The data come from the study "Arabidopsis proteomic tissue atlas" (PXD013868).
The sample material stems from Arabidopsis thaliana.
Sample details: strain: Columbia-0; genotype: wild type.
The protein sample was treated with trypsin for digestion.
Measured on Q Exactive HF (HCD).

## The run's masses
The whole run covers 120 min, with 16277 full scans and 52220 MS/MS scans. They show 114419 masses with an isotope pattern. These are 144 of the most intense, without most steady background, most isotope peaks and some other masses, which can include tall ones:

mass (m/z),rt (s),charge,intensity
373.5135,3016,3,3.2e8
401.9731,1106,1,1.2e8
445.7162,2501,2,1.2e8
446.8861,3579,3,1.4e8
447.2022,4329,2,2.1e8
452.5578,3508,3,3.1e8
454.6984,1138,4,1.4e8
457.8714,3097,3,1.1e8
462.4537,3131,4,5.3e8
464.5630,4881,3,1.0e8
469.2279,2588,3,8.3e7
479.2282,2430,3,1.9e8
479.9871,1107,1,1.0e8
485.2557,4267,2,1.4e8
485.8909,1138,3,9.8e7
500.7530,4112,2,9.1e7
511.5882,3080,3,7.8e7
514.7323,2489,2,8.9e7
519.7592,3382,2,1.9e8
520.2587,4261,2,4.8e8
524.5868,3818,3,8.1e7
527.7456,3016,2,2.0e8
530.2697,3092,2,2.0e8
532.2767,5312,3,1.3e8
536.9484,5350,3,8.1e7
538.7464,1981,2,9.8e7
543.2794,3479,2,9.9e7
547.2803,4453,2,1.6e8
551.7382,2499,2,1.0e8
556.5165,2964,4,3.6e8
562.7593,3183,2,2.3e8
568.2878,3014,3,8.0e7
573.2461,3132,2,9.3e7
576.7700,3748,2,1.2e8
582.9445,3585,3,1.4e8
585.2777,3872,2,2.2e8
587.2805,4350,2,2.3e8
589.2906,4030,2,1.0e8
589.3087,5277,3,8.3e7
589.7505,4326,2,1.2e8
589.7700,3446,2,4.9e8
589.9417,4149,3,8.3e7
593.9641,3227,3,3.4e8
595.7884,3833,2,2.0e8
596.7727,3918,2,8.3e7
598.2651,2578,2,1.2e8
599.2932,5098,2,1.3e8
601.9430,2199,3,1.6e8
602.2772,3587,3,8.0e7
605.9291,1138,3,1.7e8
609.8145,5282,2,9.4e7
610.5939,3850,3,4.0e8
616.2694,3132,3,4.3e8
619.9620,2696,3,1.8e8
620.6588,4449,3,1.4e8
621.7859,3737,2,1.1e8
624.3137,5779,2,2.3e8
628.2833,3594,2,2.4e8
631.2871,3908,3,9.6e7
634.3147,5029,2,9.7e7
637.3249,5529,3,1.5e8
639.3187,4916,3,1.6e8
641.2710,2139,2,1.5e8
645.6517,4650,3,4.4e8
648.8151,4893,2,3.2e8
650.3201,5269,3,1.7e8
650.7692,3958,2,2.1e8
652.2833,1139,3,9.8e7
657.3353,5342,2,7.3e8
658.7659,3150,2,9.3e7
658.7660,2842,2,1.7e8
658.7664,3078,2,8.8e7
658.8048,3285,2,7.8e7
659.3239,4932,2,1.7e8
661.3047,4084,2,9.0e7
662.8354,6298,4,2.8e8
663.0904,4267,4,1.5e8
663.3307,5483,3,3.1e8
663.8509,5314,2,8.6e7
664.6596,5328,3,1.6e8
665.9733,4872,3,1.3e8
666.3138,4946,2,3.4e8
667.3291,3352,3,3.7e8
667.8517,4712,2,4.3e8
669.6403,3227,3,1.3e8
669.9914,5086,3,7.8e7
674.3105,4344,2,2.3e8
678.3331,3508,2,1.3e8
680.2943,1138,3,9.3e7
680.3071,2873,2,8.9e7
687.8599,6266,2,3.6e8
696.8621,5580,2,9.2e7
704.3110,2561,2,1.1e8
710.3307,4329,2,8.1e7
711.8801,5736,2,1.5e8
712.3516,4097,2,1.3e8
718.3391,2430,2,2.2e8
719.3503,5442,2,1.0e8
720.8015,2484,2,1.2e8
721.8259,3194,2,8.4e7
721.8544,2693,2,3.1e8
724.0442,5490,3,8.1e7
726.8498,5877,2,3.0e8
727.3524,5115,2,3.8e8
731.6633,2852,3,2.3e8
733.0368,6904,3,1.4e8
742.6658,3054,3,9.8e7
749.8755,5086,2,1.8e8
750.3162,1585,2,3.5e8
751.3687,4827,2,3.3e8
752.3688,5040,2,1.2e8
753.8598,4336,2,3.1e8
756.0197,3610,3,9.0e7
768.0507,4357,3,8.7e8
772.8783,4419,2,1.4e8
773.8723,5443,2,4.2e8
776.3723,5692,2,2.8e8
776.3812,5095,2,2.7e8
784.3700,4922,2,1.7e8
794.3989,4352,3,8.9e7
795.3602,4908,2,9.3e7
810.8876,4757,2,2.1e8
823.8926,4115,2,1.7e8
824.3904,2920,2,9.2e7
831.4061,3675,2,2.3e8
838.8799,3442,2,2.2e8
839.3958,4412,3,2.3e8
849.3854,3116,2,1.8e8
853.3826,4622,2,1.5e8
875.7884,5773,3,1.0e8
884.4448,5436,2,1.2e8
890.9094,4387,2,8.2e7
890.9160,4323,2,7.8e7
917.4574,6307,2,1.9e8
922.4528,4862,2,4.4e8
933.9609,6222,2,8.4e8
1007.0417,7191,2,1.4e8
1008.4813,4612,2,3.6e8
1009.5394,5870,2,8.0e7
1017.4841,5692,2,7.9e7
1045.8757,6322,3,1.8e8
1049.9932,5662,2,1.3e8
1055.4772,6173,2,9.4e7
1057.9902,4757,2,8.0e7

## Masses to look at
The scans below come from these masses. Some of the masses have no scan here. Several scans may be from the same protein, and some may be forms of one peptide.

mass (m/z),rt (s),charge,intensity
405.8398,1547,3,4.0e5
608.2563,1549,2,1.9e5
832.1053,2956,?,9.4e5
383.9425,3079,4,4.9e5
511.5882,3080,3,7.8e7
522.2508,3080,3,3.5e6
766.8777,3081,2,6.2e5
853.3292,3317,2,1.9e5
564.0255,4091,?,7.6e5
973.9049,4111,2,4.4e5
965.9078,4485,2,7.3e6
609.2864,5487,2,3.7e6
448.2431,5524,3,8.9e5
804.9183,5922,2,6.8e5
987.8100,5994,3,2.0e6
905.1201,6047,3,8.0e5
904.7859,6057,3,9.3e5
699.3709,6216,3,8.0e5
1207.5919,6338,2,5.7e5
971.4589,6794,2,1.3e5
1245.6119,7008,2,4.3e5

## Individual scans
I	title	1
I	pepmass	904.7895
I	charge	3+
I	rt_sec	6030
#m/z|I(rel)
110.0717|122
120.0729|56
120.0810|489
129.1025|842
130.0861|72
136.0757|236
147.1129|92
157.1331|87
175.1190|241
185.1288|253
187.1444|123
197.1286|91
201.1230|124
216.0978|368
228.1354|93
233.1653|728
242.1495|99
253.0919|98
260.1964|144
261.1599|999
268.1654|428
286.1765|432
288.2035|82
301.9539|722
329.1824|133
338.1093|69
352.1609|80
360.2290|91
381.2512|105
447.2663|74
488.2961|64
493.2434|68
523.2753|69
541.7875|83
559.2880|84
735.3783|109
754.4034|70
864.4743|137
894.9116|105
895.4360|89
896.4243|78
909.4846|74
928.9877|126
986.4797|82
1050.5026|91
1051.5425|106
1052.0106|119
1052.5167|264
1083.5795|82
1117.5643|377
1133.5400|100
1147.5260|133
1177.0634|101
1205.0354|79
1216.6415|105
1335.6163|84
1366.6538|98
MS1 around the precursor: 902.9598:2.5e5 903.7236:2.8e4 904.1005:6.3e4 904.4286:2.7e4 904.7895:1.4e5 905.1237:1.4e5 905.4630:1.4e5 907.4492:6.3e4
Peak assignments: y1 (147.1129); y2 (260.1964); y10 (1117.5643); y10(2+) (559.2880); y11 (1216.6415); y19(2+) (928.9877); y20(2+) (986.4797); y21(2+) (1052.0106); y22(2+) (1133.5400); y23(2+) (1177.0634); b2 (261.1599); b3 (360.2290); b4 (447.2663); y1-18 (129.1025); y1-17 (130.0861); a2 (233.1653); internal GGI (228.1354); imm. F (120.0810); imm. Y (136.0757); y21(2+)+i (1052.5167)
Possible peptides:
- FLVSYMDGGGGIGELVPTKDSDDVLK (90%)
Protein: Uncharacterized protein At2g47370/T8I13.21 (At2g47370/T8I13.21, Q84X26)

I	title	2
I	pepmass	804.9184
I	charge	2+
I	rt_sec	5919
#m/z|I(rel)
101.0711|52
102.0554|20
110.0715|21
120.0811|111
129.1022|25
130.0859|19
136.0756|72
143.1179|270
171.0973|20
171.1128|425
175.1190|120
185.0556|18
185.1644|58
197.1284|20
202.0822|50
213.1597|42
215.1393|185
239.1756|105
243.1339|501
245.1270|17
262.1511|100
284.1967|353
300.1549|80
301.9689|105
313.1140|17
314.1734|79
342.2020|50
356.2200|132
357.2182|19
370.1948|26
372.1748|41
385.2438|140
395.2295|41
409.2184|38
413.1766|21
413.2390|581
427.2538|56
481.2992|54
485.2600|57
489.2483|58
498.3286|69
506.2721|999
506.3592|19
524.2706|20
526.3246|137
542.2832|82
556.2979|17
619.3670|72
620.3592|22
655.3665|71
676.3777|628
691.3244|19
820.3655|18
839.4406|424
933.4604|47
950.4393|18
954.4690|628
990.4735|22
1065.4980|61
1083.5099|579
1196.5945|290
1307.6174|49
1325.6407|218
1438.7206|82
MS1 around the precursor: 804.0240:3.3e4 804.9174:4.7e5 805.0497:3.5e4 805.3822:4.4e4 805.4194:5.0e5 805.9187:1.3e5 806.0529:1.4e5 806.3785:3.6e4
Peak assignments: y1 (175.1190); y2 (262.1511); y3 (409.2184); y4 (506.2721); y6 (676.3777); y7 (839.4406); y8 (954.4690); y9 (1083.5099); y10 (1196.5945); y11 (1325.6407); y12 (1438.7206); b2 (171.1128); b3 (284.1967); b4 (413.2390); b5 (526.3246); b6 (655.3665); b8 (933.4604); b9 (990.4735); y2-17 (245.1270); y4-17 (489.2483); y9-18 (1065.4980); y11-18 (1307.6174); b4-18 (395.2295); a2 (143.1179); a4 (385.2438); a5 (498.3286); internal VI-28 (185.1644); internal VI (213.1597); internal IE-28 (215.1393); internal IE (243.1339); internal VIE (342.2020); internal IEL (356.2200); internal ELE (372.1748); internal IELE (485.2600); imm. E (102.0554); imm. F (120.0811); imm. Y (136.0756)
Possible peptides:
- AVIELEN(+0.98)YGLPFSR (99%)
Protein: Succinate dehydrogenase [ubiquinone] flavoprotein subunit 1, mitochondrial (SDH1-1, O82663) (or a close relative)

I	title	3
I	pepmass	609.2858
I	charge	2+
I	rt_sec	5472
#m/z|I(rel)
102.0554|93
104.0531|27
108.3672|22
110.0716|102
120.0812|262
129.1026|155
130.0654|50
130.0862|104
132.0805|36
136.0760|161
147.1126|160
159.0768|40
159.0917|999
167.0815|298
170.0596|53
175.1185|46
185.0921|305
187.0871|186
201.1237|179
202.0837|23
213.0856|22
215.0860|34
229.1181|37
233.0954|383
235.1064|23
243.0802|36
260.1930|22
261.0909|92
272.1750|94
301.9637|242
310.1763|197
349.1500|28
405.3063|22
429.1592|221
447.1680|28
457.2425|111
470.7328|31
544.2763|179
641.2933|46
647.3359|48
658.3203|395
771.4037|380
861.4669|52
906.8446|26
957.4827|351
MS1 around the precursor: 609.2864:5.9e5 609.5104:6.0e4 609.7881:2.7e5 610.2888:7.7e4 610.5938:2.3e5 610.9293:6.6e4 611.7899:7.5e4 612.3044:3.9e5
Peak assignments: y1 (147.1126); y2 (310.1763); y3 (457.2425); y4 (544.2763); y5 (658.3203); y6 (771.4037); y7 (957.4827); b2 (261.0909); b3 (447.1680); y1-18 (129.1026); y1-17 (130.0862); y5-17 (641.2933); y7-17(2+) (470.7328); b2-18 (243.0802); b3-18 (429.1592); a1 (102.0554); a2 (233.0954); internal NS (202.0837); internal SF (235.1064); internal NSF (349.1500); imm. M (104.0531); imm. F (120.0812); imm. Y (136.0760); imm. W (159.0917)
Possible peptides:
- EMWLNSFYK (99%)
Protein: Protein TIC 100 (TIC100, Q8LPR8)

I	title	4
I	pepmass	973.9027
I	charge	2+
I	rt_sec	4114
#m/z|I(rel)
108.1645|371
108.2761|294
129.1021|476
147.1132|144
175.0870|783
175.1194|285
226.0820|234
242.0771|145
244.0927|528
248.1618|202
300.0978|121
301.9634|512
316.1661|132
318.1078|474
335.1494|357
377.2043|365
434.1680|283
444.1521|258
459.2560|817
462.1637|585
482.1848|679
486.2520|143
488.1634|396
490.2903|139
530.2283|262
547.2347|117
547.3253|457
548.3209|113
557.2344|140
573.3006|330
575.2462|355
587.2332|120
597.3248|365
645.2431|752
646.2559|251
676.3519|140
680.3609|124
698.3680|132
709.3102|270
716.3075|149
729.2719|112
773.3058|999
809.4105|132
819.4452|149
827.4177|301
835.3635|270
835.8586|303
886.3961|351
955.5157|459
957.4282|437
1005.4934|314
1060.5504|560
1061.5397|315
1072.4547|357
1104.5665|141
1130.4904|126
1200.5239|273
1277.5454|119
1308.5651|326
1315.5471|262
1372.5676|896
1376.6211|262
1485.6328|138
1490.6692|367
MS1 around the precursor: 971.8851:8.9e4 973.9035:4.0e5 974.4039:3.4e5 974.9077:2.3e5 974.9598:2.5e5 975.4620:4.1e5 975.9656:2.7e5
Peak assignments: y1 (175.1194); y2 (335.1494); y3 (482.1848); y4 (645.2431); y5 (773.3058); y6 (886.3961); y7 (957.4282); y8 (1072.4547); y9 (1200.5239); y10 (1315.5471); y11 (1372.5676); y12 (1485.6328); b4 (462.1637); b5 (575.2462); y5-64 (709.3102); y11-64 (1308.5651); y13-18(2+) (835.3635); y13-17(2+) (835.8586); b3-18 (242.0771); b4-18 (444.1521); b5-18 (557.2344); b7-18 (729.2719); a4 (434.1680)
Possible peptides:
- GSDW(+15.99)LGDQDAIQYM(+15.99)C(+57.02)R (75%)
Protein: Succinate dehydrogenase [ubiquinone] flavoprotein subunit 1, mitochondrial (SDH1-1, O82663) (or a close relative), if the peptide is right

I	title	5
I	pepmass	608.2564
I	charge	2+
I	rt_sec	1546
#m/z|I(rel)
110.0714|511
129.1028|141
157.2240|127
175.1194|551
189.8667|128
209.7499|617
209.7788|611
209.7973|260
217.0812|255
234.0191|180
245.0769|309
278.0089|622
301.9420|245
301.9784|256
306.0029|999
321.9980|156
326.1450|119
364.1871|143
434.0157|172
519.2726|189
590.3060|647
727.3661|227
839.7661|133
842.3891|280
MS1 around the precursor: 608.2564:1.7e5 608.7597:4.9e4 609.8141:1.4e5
Peak assignments: y1 (175.1194); y4 (519.2726); y5 (590.3060); y6 (727.3661); y6(2+) (364.1871); y7 (842.3891); b2 (245.0769); a2 (217.0812); imm. H (110.0714)
Possible peptides:
- DEEDHAC(+57.02)AIR (99%)
Protein: mRNA-decapping enzyme subunit 2 (DCP2, Q8GW31)

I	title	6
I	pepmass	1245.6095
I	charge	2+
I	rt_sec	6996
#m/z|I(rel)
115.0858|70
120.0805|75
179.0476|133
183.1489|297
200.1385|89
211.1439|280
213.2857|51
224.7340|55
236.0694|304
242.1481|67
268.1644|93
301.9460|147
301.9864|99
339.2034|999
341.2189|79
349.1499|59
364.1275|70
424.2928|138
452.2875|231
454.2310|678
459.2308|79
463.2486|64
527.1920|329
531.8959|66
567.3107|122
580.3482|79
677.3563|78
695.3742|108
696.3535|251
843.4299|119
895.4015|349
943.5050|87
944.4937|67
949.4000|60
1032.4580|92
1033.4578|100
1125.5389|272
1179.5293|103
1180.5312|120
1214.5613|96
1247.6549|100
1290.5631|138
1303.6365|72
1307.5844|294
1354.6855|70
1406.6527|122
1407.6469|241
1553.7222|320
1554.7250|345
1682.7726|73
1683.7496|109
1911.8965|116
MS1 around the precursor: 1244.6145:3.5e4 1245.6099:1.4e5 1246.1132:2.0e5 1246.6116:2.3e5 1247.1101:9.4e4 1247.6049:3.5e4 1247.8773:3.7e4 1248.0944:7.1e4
Peak assignments: y1 (179.0476); y2 (236.0694); y4 (364.1275); y5 (527.1920); y9 (895.4015); y10 (1032.4580); y11 (1179.5293); y12 (1307.5844); y13 (1406.6527); y14 (1553.7222); y15 (1682.7726); b3 (242.1481); b4 (339.2034); b5 (452.2875); b6 (580.3482); b7 (695.3742); y12-17 (1290.5631); b7-18 (677.3563); a5 (424.2928); internal LP-28 (183.1489); internal LP (211.1439); internal GLP (268.1644); internal YGAG (349.1499); internal PLQD (454.2310); internal PLQDL (567.3107); internal PLQDLE (696.3535); imm. F (120.0805); y10+i (1033.4578); y11+i (1180.5312); y14+i (1554.7250)
Possible peptides:
- AGLPLQDLEFVQFHPTGIYGAGC(+57.02) (99%)
Protein: Succinate dehydrogenase [ubiquinone] flavoprotein subunit 1, mitochondrial (SDH1-1, O82663) (or a close relative)

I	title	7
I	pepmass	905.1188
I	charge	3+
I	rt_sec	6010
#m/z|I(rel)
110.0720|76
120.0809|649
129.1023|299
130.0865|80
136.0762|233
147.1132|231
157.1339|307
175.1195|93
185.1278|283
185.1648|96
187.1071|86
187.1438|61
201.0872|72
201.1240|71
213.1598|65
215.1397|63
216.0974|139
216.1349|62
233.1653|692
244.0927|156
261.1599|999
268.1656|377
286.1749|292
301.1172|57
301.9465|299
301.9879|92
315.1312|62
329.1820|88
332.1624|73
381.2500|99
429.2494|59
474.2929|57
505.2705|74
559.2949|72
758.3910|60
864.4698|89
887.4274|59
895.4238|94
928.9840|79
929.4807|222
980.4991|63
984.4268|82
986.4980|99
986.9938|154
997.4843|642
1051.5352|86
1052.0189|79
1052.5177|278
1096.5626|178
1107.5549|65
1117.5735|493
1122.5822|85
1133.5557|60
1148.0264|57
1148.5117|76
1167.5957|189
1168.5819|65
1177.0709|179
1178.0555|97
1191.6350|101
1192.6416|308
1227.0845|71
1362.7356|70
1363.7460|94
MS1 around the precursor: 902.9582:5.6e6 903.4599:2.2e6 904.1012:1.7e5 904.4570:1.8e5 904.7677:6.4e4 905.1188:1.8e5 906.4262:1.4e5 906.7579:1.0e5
Peak assignments: y1 (147.1132); y4 (474.2929); y10 (1117.5735); y10(2+) (559.2949); y19(2+) (928.9840); y20(2+) (986.4980); y21(2+) (1052.0189); y22(2+) (1133.5557); y23(2+) (1177.0709); b2 (261.1599); b24(2+) (1227.0845); y1-18 (129.1023); y1-17 (130.0865); b4-18 (429.2494); a2 (233.1653); imm. F (120.0809); imm. Y (136.0762); y19(2+)+i (929.4807); y20(2+)+i (986.9938); y21(2+)+i (1052.5177)
Possible peptides:
- FLVSYMDGGGGIGELVPTKDSDDVLK isolated at M+1 (90%)
Protein: Uncharacterized protein At2g47370/T8I13.21 (At2g47370/T8I13.21, Q84X26)

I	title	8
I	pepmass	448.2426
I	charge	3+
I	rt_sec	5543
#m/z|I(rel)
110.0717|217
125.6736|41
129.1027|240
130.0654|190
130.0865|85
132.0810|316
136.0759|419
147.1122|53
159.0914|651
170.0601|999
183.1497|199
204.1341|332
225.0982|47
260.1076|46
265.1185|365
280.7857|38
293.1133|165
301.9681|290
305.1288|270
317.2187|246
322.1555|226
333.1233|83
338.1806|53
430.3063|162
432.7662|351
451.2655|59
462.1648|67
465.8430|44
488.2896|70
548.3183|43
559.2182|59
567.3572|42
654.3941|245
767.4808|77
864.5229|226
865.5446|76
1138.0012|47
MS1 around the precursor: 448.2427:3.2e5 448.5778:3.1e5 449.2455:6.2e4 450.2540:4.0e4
Peak assignments: y1 (147.1122); y2 (204.1341); y3 (317.2187); y4 (430.3063); y5 (567.3572); y6 (654.3941); y7 (767.4808); y8 (864.5229); y8(2+) (432.7662); y1-18 (129.1027); y1-17 (130.0865); y9-18(2+) (488.2896); a2 (322.1555); internal SH (225.0982); internal YE-28 (265.1185); internal YE (293.1133); internal LSH (338.1806); internal LSHL (451.2655); internal PLSHL (548.3183); imm. H (110.0717); imm. Y (136.0759); imm. W (159.0914)
Possible peptides:
- WYEPLSHLLGK (99%)
Protein: Probable beta-1,3-galactosyltransferase 14 (B3GALT14, Q8L7M1)

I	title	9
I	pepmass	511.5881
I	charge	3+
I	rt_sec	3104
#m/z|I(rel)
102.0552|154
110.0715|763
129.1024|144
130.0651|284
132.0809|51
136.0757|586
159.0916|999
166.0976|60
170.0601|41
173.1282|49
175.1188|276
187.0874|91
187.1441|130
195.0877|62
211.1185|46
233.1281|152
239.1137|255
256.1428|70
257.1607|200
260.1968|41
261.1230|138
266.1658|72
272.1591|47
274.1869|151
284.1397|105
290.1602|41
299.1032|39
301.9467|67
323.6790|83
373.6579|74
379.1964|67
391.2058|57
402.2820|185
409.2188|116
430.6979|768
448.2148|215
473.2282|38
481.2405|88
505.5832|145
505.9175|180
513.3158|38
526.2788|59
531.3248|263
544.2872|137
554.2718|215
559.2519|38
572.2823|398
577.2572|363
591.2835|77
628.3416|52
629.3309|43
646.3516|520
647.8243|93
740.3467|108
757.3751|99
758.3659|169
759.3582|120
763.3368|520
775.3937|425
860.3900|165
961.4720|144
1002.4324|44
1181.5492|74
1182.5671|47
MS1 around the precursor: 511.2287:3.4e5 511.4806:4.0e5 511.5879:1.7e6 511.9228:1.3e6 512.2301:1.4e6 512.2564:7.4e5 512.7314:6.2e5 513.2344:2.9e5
Peak assignments: y1 (175.1188); y2 (274.1869); y3 (402.2820); y4 (531.3248); y4(2+) (266.1658); y5 (646.3516); y5(2+) (323.6790); y6 (775.3937); y7 (961.4720); y7(2+) (481.2405); y9 (1181.5492); y9(2+) (591.2835); y10(2+) (647.8243); b2 (239.1137); b4 (409.2188); b5 (572.2823); b6 (758.3659); b8 (1002.4324); y2-17 (257.1607); y4-18 (513.3158); y5-18 (628.3416); y5-17 (629.3309); y6-18(2+) (379.1964); b4-18 (391.2058); b5-18 (554.2718); b6-18 (740.3467); a2 (211.1185); a5 (544.2872); prec-18(3+) (505.5832); prec-17(3+) (505.9175); internal TLG (272.1591); imm. E (102.0552); imm. H (110.0715); imm. Y (136.0757); imm. W (159.0916)
Possible peptides:
- HTLGYWEDEKVR (99%)
Protein: Succinate dehydrogenase [ubiquinone] flavoprotein subunit 1, mitochondrial (SDH1-1, O82663)
Probably co-isolated: YPWEGSER (2+), giving b2 (261.1230); y4 (448.2148); y5 (577.2572); y6 (763.3368); y7 (860.3900)

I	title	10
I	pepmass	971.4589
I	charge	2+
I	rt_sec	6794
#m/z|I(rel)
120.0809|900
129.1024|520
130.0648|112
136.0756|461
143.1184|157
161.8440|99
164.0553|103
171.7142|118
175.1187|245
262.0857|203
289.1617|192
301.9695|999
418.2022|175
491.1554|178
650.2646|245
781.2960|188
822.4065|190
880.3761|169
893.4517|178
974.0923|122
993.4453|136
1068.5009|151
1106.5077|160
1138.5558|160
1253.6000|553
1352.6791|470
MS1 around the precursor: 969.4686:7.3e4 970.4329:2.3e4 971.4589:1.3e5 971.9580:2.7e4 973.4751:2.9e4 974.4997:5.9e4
Peak assignments: y6 (650.2646); y7 (781.2960); y8 (880.3761); y9 (993.4453); y11 (1253.6000); y12 (1352.6791); b2 (262.0857); b4 (491.1554); y1-18 (129.1024); imm. F (120.0809)
Possible peptides:
- TC(+57.02)NDVVFLLVMGDESDK (90%)
Protein: Thioredoxin-like protein CDSP32, chloroplastic (CDSP32, Q9SGS4)

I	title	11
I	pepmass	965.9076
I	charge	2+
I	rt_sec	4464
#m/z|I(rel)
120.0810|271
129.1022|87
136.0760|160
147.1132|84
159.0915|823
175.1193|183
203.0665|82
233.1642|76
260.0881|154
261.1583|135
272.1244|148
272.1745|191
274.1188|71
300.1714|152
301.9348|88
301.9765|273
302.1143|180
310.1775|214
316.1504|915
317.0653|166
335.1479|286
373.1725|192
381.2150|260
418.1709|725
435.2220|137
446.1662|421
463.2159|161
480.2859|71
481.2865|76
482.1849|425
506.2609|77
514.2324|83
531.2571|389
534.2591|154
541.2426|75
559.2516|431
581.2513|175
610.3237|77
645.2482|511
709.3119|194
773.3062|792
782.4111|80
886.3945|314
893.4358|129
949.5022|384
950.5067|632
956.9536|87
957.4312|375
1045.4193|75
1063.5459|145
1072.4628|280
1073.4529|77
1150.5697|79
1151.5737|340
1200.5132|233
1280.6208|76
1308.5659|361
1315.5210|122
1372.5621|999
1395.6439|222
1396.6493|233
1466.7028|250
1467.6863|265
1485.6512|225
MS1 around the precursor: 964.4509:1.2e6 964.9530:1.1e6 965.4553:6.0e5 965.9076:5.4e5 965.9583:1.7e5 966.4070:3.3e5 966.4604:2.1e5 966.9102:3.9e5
Peak assignments: y1 (175.1193); y2 (335.1479); y3 (482.1849); y4 (645.2482); y5 (773.3062); y6 (886.3945); y7 (957.4312); y8 (1072.4628); y9 (1200.5132); y11 (1372.5621); y12 (1485.6512); b3 (260.0881); b4 (446.1662); b5 (559.2516); b10 (1045.4193); y4-64 (581.2513); y5-64 (709.3119); y7-64 (893.4358); y11-64 (1308.5659); b5-18 (541.2426); a4 (418.1709); a5 (531.2571); internal WL-28 (272.1745); internal DW-28 (274.1188); internal WL (300.1714); internal DW (302.1143); imm. Y (136.0760); imm. W (159.0915)
Possible peptides:
- GSDWLGDQDAIQYM(+15.99)C(+57.02)R (99%)
Protein: Succinate dehydrogenase [ubiquinone] flavoprotein subunit 1, mitochondrial (SDH1-1, O82663) (or a close relative)
Probably co-isolated: SDLFADESNPAATEVAYK (2+), giving y1 (147.1132); b2 (203.0665); y2 (310.1775); b3 (316.1504); y3 (381.2150); b4 (463.2159); b5 (534.2591); y9 (949.5022); y10 (1063.5459); y11 (1150.5697)

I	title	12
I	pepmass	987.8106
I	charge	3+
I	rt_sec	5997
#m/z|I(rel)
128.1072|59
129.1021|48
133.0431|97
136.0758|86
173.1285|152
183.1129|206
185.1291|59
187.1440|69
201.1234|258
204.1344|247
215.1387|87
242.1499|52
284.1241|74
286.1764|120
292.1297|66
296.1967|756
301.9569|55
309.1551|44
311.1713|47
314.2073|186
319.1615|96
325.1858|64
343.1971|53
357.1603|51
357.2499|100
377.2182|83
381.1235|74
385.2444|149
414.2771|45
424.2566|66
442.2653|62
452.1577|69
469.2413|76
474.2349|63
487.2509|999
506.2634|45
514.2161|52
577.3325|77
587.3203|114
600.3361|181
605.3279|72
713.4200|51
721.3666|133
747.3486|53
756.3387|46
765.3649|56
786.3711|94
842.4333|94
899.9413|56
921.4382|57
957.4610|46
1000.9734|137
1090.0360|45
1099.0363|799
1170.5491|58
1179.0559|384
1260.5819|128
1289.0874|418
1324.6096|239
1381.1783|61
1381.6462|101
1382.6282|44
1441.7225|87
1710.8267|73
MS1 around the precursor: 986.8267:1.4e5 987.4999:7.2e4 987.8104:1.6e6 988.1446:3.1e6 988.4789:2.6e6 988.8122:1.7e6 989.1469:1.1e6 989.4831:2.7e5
Peak assignments: y2 (204.1344); y3 (319.1615); y5 (487.2509); y6 (600.3361); y7 (713.4200); y12 (1441.7225); y12(2+) (721.3666); y14(2+) (842.4333); y15(2+) (899.9413); y16(2+) (957.4610); y17(2+) (1000.9734); y19(2+) (1099.0363); y20(2+) (1179.0559); y21(2+) (1260.5819); y22(2+) (1289.0874); y23(2+) (1324.6096); b2 (201.1234); b3 (314.2073); b4 (385.2444); b5 (442.2653); b6 (605.3279); b7 (765.3649); y1-18 (129.1021); y5-18 (469.2413); y9-17(2+) (506.2634); y19-18(2+) (1090.0360); b2-18 (183.1129); b3-18 (296.1967); b5-18 (424.2566); b6-18 (587.3203); b7-18 (747.3486); a2 (173.1285); a4 (357.2499); a6 (577.3325); internal LA (185.1291); internal TL-28 (187.1440); internal TL (215.1387); internal LAG (242.1499); internal PAD (284.1241); internal TLA (286.1764); internal AGY (292.1297); internal TLAG (343.1971); internal C(+57.02)PV (357.1603); internal GYC(+57.02) (381.1235); internal AGYC(+57.02) (452.1577); internal PVSDD (514.2161); imm. C(cam) (133.0431); imm. Y (136.0758)
Possible peptides:
- VTLAGYC(+57.02)PVSDDLEPC(+57.02)RWEILPADGK (99%)
Protein: hypothetical protein (AT9943_LOCUS14073, A0A7G2EYR4)

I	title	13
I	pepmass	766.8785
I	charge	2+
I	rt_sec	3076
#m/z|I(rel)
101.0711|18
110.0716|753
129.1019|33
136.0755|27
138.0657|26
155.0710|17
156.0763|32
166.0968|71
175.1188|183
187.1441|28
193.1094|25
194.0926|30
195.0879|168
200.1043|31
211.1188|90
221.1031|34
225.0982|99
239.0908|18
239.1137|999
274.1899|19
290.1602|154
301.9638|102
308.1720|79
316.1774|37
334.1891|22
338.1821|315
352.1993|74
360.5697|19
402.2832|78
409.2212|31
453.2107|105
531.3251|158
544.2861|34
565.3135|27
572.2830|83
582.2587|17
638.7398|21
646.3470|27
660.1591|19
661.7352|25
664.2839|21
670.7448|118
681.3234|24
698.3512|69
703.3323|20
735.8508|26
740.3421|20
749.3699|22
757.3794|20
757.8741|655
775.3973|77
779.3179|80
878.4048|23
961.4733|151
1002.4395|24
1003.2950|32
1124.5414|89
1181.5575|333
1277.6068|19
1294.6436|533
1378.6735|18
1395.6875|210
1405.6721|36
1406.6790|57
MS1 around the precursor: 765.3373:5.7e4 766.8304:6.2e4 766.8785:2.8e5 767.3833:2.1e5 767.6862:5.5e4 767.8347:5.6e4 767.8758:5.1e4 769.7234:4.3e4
The same neutral mass as scan 9, in a different charge state and at about the same time. The peaks in common include that scan's y1, y2, y3, y4, y5, y6, y7 and y9.
Peak assignments: y1 (175.1188); y2 (274.1899); y3 (402.2832); y4 (531.3251); y5 (646.3470); y6 (775.3973); y7 (961.4733); y8 (1124.5414); y9 (1181.5575); y10 (1294.6436); y11 (1395.6875); y11(2+) (698.3512); b2 (239.1137); b3 (352.1993); b4 (409.2212); b5 (572.2830); b8 (1002.4395); y6-18 (757.3794); y10-17 (1277.6068); y11-17 (1378.6735); b2-18 (221.1031); b3-18 (334.1891); b6-18 (740.3421); a2 (211.1188); a5 (544.2861); prec-18(2+) (757.8741); imm. H (110.0716); imm. Y (136.0755)
Possible peptides:
- HTLGYWEDEKVR (99%)
Protein: Succinate dehydrogenase [ubiquinone] flavoprotein subunit 1, mitochondrial (SDH1-1, O82663)

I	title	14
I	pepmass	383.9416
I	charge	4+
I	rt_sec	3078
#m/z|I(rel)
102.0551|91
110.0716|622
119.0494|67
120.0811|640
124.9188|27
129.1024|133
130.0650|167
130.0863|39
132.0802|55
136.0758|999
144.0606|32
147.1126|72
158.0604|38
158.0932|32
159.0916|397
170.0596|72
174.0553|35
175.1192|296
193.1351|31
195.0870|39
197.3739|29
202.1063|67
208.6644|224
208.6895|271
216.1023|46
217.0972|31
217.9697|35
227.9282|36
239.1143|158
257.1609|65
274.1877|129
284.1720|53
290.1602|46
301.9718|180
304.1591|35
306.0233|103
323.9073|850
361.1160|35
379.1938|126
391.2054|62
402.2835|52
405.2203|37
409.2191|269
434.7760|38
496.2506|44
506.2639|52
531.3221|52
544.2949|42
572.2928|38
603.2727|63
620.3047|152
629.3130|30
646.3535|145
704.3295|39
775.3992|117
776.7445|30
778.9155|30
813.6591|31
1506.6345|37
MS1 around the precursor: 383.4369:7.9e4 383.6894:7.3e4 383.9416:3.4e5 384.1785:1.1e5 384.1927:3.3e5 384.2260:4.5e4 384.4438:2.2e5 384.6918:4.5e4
Same neutral mass as scan 13, at another charge and at about the same time. The peaks in common include that scan's b2, b4, y1, y2, y3, y4, y5 and y6.
Peak assignments: y1 (175.1192); y2 (274.1877); y3 (402.2835); y4 (531.3221); y5 (646.3535); y6 (775.3992); b2 (239.1143); b4 (409.2191); y1-17 (158.0932); y2-17 (257.1609); y6-18(2+) (379.1938); b4-18 (391.2054); imm. E (102.0551); imm. H (110.0716); imm. Y (136.0758); imm. W (159.0916)
Possible peptides:
- HTLGYWEDEKVR (99%)
Protein: Succinate dehydrogenase [ubiquinone] flavoprotein subunit 1, mitochondrial (SDH1-1, O82663)

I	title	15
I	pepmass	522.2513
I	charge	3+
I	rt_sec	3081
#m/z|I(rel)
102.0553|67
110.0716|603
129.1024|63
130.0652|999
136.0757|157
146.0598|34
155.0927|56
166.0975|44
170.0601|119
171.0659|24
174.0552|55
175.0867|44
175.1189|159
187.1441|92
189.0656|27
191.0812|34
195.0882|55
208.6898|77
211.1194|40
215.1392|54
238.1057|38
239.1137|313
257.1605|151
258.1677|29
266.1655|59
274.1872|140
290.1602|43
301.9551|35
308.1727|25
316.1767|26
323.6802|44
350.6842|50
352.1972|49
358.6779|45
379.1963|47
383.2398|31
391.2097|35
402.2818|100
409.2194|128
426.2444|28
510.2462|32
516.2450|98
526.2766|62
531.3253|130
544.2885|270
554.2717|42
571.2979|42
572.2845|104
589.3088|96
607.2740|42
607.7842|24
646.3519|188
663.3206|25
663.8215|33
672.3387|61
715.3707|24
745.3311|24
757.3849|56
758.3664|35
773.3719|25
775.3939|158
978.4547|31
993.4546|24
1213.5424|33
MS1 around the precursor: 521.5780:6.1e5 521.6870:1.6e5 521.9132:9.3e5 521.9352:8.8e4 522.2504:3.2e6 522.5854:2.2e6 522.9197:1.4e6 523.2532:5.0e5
Compared with scan 9, this peptide measures about 31.99 Da heavier. Shared peaks include scan 9's y1, y2, y3, y4, y4(2+), y5, y5(2+) and y6. Shifted by that mass, divided by the ion's charge: that scan's y7 to 993.4546, y9 to 1213.5424, y9(2+) to 607.2740, y10(2+) to 663.8215.
Peak assignments: y1 (175.1189); y2 (274.1872); y3 (402.2818); y4 (531.3253); y4(2+) (266.1655); y5 (646.3519); y5(2+) (323.6802); y6 (775.3939); y7 (993.4546); y9 (1213.5424); y9(2+) (607.2740); y10(2+) (663.8215); b2 (239.1137); b3 (352.1972); b4 (409.2194); b5 (572.2845); y2-17 (257.1605); y6-18 (757.3849); y6-17 (758.3664); y6-18(2+) (379.1963); b4-18 (391.2097); b5-18 (554.2717); a2 (211.1194); a5 (544.2885); prec-18(3+) (516.2450); internal TL-28 (187.1441); internal TL (215.1392); imm. E (102.0553); imm. H (110.0716); imm. Y (136.0757)
Possible peptides:
- HTLGYW(+31.99)EDEKVR (90%)
Protein: Succinate dehydrogenase [ubiquinone] flavoprotein subunit 1, mitochondrial (SDH1-1, O82663)

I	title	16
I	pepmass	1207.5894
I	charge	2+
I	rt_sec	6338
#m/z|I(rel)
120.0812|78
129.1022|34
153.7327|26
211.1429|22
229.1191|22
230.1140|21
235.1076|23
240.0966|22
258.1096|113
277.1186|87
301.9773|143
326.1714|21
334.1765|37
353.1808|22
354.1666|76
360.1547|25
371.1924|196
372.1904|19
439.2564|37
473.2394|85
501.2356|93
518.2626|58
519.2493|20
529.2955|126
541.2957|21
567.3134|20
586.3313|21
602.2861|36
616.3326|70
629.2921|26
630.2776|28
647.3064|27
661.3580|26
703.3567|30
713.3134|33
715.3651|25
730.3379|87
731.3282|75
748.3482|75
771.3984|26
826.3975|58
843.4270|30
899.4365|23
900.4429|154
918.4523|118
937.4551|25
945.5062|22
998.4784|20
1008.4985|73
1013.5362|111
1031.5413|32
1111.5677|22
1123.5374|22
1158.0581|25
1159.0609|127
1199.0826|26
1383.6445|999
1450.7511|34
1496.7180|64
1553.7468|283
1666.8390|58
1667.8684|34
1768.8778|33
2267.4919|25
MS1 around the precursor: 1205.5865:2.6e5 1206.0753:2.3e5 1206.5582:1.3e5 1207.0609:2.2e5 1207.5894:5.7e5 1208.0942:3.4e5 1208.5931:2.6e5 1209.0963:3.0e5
Peak assignments: y5 (529.2955); y6 (616.3326); y7 (703.3567); y9 (937.4551); y10 (1008.4985); y11 (1123.5374); y13 (1383.6445); y14 (1496.7180); y15 (1553.7468); y16 (1666.8390); b2 (258.1096); b3 (371.1924); b4 (518.2626); b5 (647.3064); b6 (748.3482); b8 (918.4523); b9 (1031.5413); y1-18 (129.1022); b2-18 (240.0966); b3-18 (353.1808); b3-17 (354.1666); b4-17 (501.2356); b5-18 (629.2921); b5-17 (630.2776); b6-18 (730.3379); b6-17 (731.3282); b7-18 (843.4270); b8-18 (900.4429); b9-18 (1013.5362); b10-17 (1111.5677); a2 (230.1140); prec-17(2+) (1199.0826); internal IP (211.1429); internal SF (235.1076); internal FE (277.1186); imm. F (120.0812)
Possible peptides:
- QELFETIGIPYDASFSSPDAVK (99%)
Protein: Nuclear pore complex protein NUP214 (NUP214, F4I1T7)

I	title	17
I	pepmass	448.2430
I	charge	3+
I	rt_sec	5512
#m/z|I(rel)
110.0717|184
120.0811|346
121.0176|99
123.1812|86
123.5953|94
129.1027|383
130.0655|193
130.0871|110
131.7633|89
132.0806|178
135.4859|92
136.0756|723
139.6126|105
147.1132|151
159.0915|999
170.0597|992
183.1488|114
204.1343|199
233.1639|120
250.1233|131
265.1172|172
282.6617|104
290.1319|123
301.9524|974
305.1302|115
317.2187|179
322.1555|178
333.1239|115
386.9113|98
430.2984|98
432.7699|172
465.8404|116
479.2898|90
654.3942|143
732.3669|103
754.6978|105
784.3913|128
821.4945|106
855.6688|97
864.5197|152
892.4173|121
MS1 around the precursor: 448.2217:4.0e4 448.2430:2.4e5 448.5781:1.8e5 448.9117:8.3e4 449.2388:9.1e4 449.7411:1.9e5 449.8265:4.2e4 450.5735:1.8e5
Same precursor as scan 8. Shared peaks include scan 8's y1, y2, y3, y4, y6 and y8(2+).
Peak assignments: y1 (147.1132); y2 (204.1343); y3 (317.2187); y4 (430.2984); y6 (654.3942); y8(2+) (432.7699); y1-18 (129.1027); y1-17 (130.0871); a2 (322.1555); imm. H (110.0717); imm. Y (136.0756); imm. W (159.0915)
Possible peptides:
- WYEPLSHLLGK (99%)
Protein: Probable beta-1,3-galactosyltransferase 14 (B3GALT14, Q8L7M1)

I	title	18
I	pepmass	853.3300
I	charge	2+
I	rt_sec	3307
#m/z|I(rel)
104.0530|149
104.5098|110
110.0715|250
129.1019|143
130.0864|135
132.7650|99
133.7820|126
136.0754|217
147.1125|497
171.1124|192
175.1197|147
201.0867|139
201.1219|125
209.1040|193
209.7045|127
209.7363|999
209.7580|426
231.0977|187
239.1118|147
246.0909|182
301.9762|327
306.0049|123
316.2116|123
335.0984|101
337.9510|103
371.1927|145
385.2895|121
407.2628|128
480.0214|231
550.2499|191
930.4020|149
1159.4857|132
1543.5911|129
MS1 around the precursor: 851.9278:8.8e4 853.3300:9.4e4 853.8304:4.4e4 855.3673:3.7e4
Peak assignments: y1 (147.1125); y3 (407.2628); y7 (930.4020); y9 (1159.4857); b2 (246.0909); y1-18 (129.1019); y1-17 (130.0864); imm. M (104.0530)
Possible peptides:
- MNGDENDSC(+57.02)M(+15.99)EFLK (90%)
Protein: Thioredoxin-like protein CDSP32, chloroplastic (CDSP32, Q9SGS4)

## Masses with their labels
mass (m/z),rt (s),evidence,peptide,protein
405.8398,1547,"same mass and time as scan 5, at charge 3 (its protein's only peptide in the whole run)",DEEDHAC(+57.02)AIR,DCP2 (rests on one peptide)
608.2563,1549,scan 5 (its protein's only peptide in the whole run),DEEDHAC(+57.02)AIR,DCP2 (rests on one peptide)
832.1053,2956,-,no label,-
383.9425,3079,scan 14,HTLGYWEDEKVR,SDH1-1
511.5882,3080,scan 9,HTLGYWEDEKVR,SDH1-1
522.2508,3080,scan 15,HTLGYW(+31.99)EDEKVR,SDH1-1
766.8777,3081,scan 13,HTLGYWEDEKVR,SDH1-1
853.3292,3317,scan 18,MNGDENDSC(+57.02)M(+15.99)EFLK,CDSP32
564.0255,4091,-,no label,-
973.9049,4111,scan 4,GSDW(+15.99)LGDQDAIQYM(+15.99)C(+57.02)R (uncertain),"SDH1-1 (or a close relative), if the peptide is right"
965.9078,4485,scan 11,GSDWLGDQDAIQYM(+15.99)C(+57.02)R,SDH1-1 (or a close relative)
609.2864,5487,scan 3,EMWLNSFYK,TIC100
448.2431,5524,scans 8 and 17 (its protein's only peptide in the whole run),WYEPLSHLLGK,B3GALT14 (rests on one peptide)
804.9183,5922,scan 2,AVIELEN(+0.98)YGLPFSR,SDH1-1 (or a close relative)
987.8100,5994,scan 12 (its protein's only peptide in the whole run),VTLAGYC(+57.02)PVSDDLEPC(+57.02)RWEILPADGK,hypothetical protein (A0A7G2EYR4) (rests on one peptide)
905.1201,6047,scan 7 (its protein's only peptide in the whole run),FLVSYMDGGGGIGELVPTKDSDDVLK isolated at M+1,Uncharacterized protein At2g47370/T8I13.21 (Q84X26) (rests on one peptide)
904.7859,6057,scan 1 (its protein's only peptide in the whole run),FLVSYMDGGGGIGELVPTKDSDDVLK,Uncharacterized protein At2g47370/T8I13.21 (Q84X26) (rests on one peptide)
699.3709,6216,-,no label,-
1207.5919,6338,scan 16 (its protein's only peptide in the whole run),QELFETIGIPYDASFSSPDAVK,NUP214 (rests on one peptide)
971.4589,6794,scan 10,TC(+57.02)NDVVFLLVMGDESDK,CDSP32
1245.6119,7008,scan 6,AGLPLQDLEFVQFHPTGIYGAGC(+57.02),SDH1-1 (or a close relative)

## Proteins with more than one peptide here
- Scans 2, 6, 9, 11, 13, 14 and 15: 4 peptides of Succinate dehydrogenase [ubiquinone] flavoprotein subunit 1, mitochondrial (SDH1-1, O82663). These scans cover residues 117-132, 137-150, 272-294 and 598-609 of its 634 residues. 3 of the peptides could also come from a close relative. Scan 4 may belong here too.
- Scans 10 and 18: 2 peptides of Thioredoxin-like protein CDSP32, chloroplastic (CDSP32, Q9SGS4). These scans cover residues 121-137 and 245-258 of its 302 residues.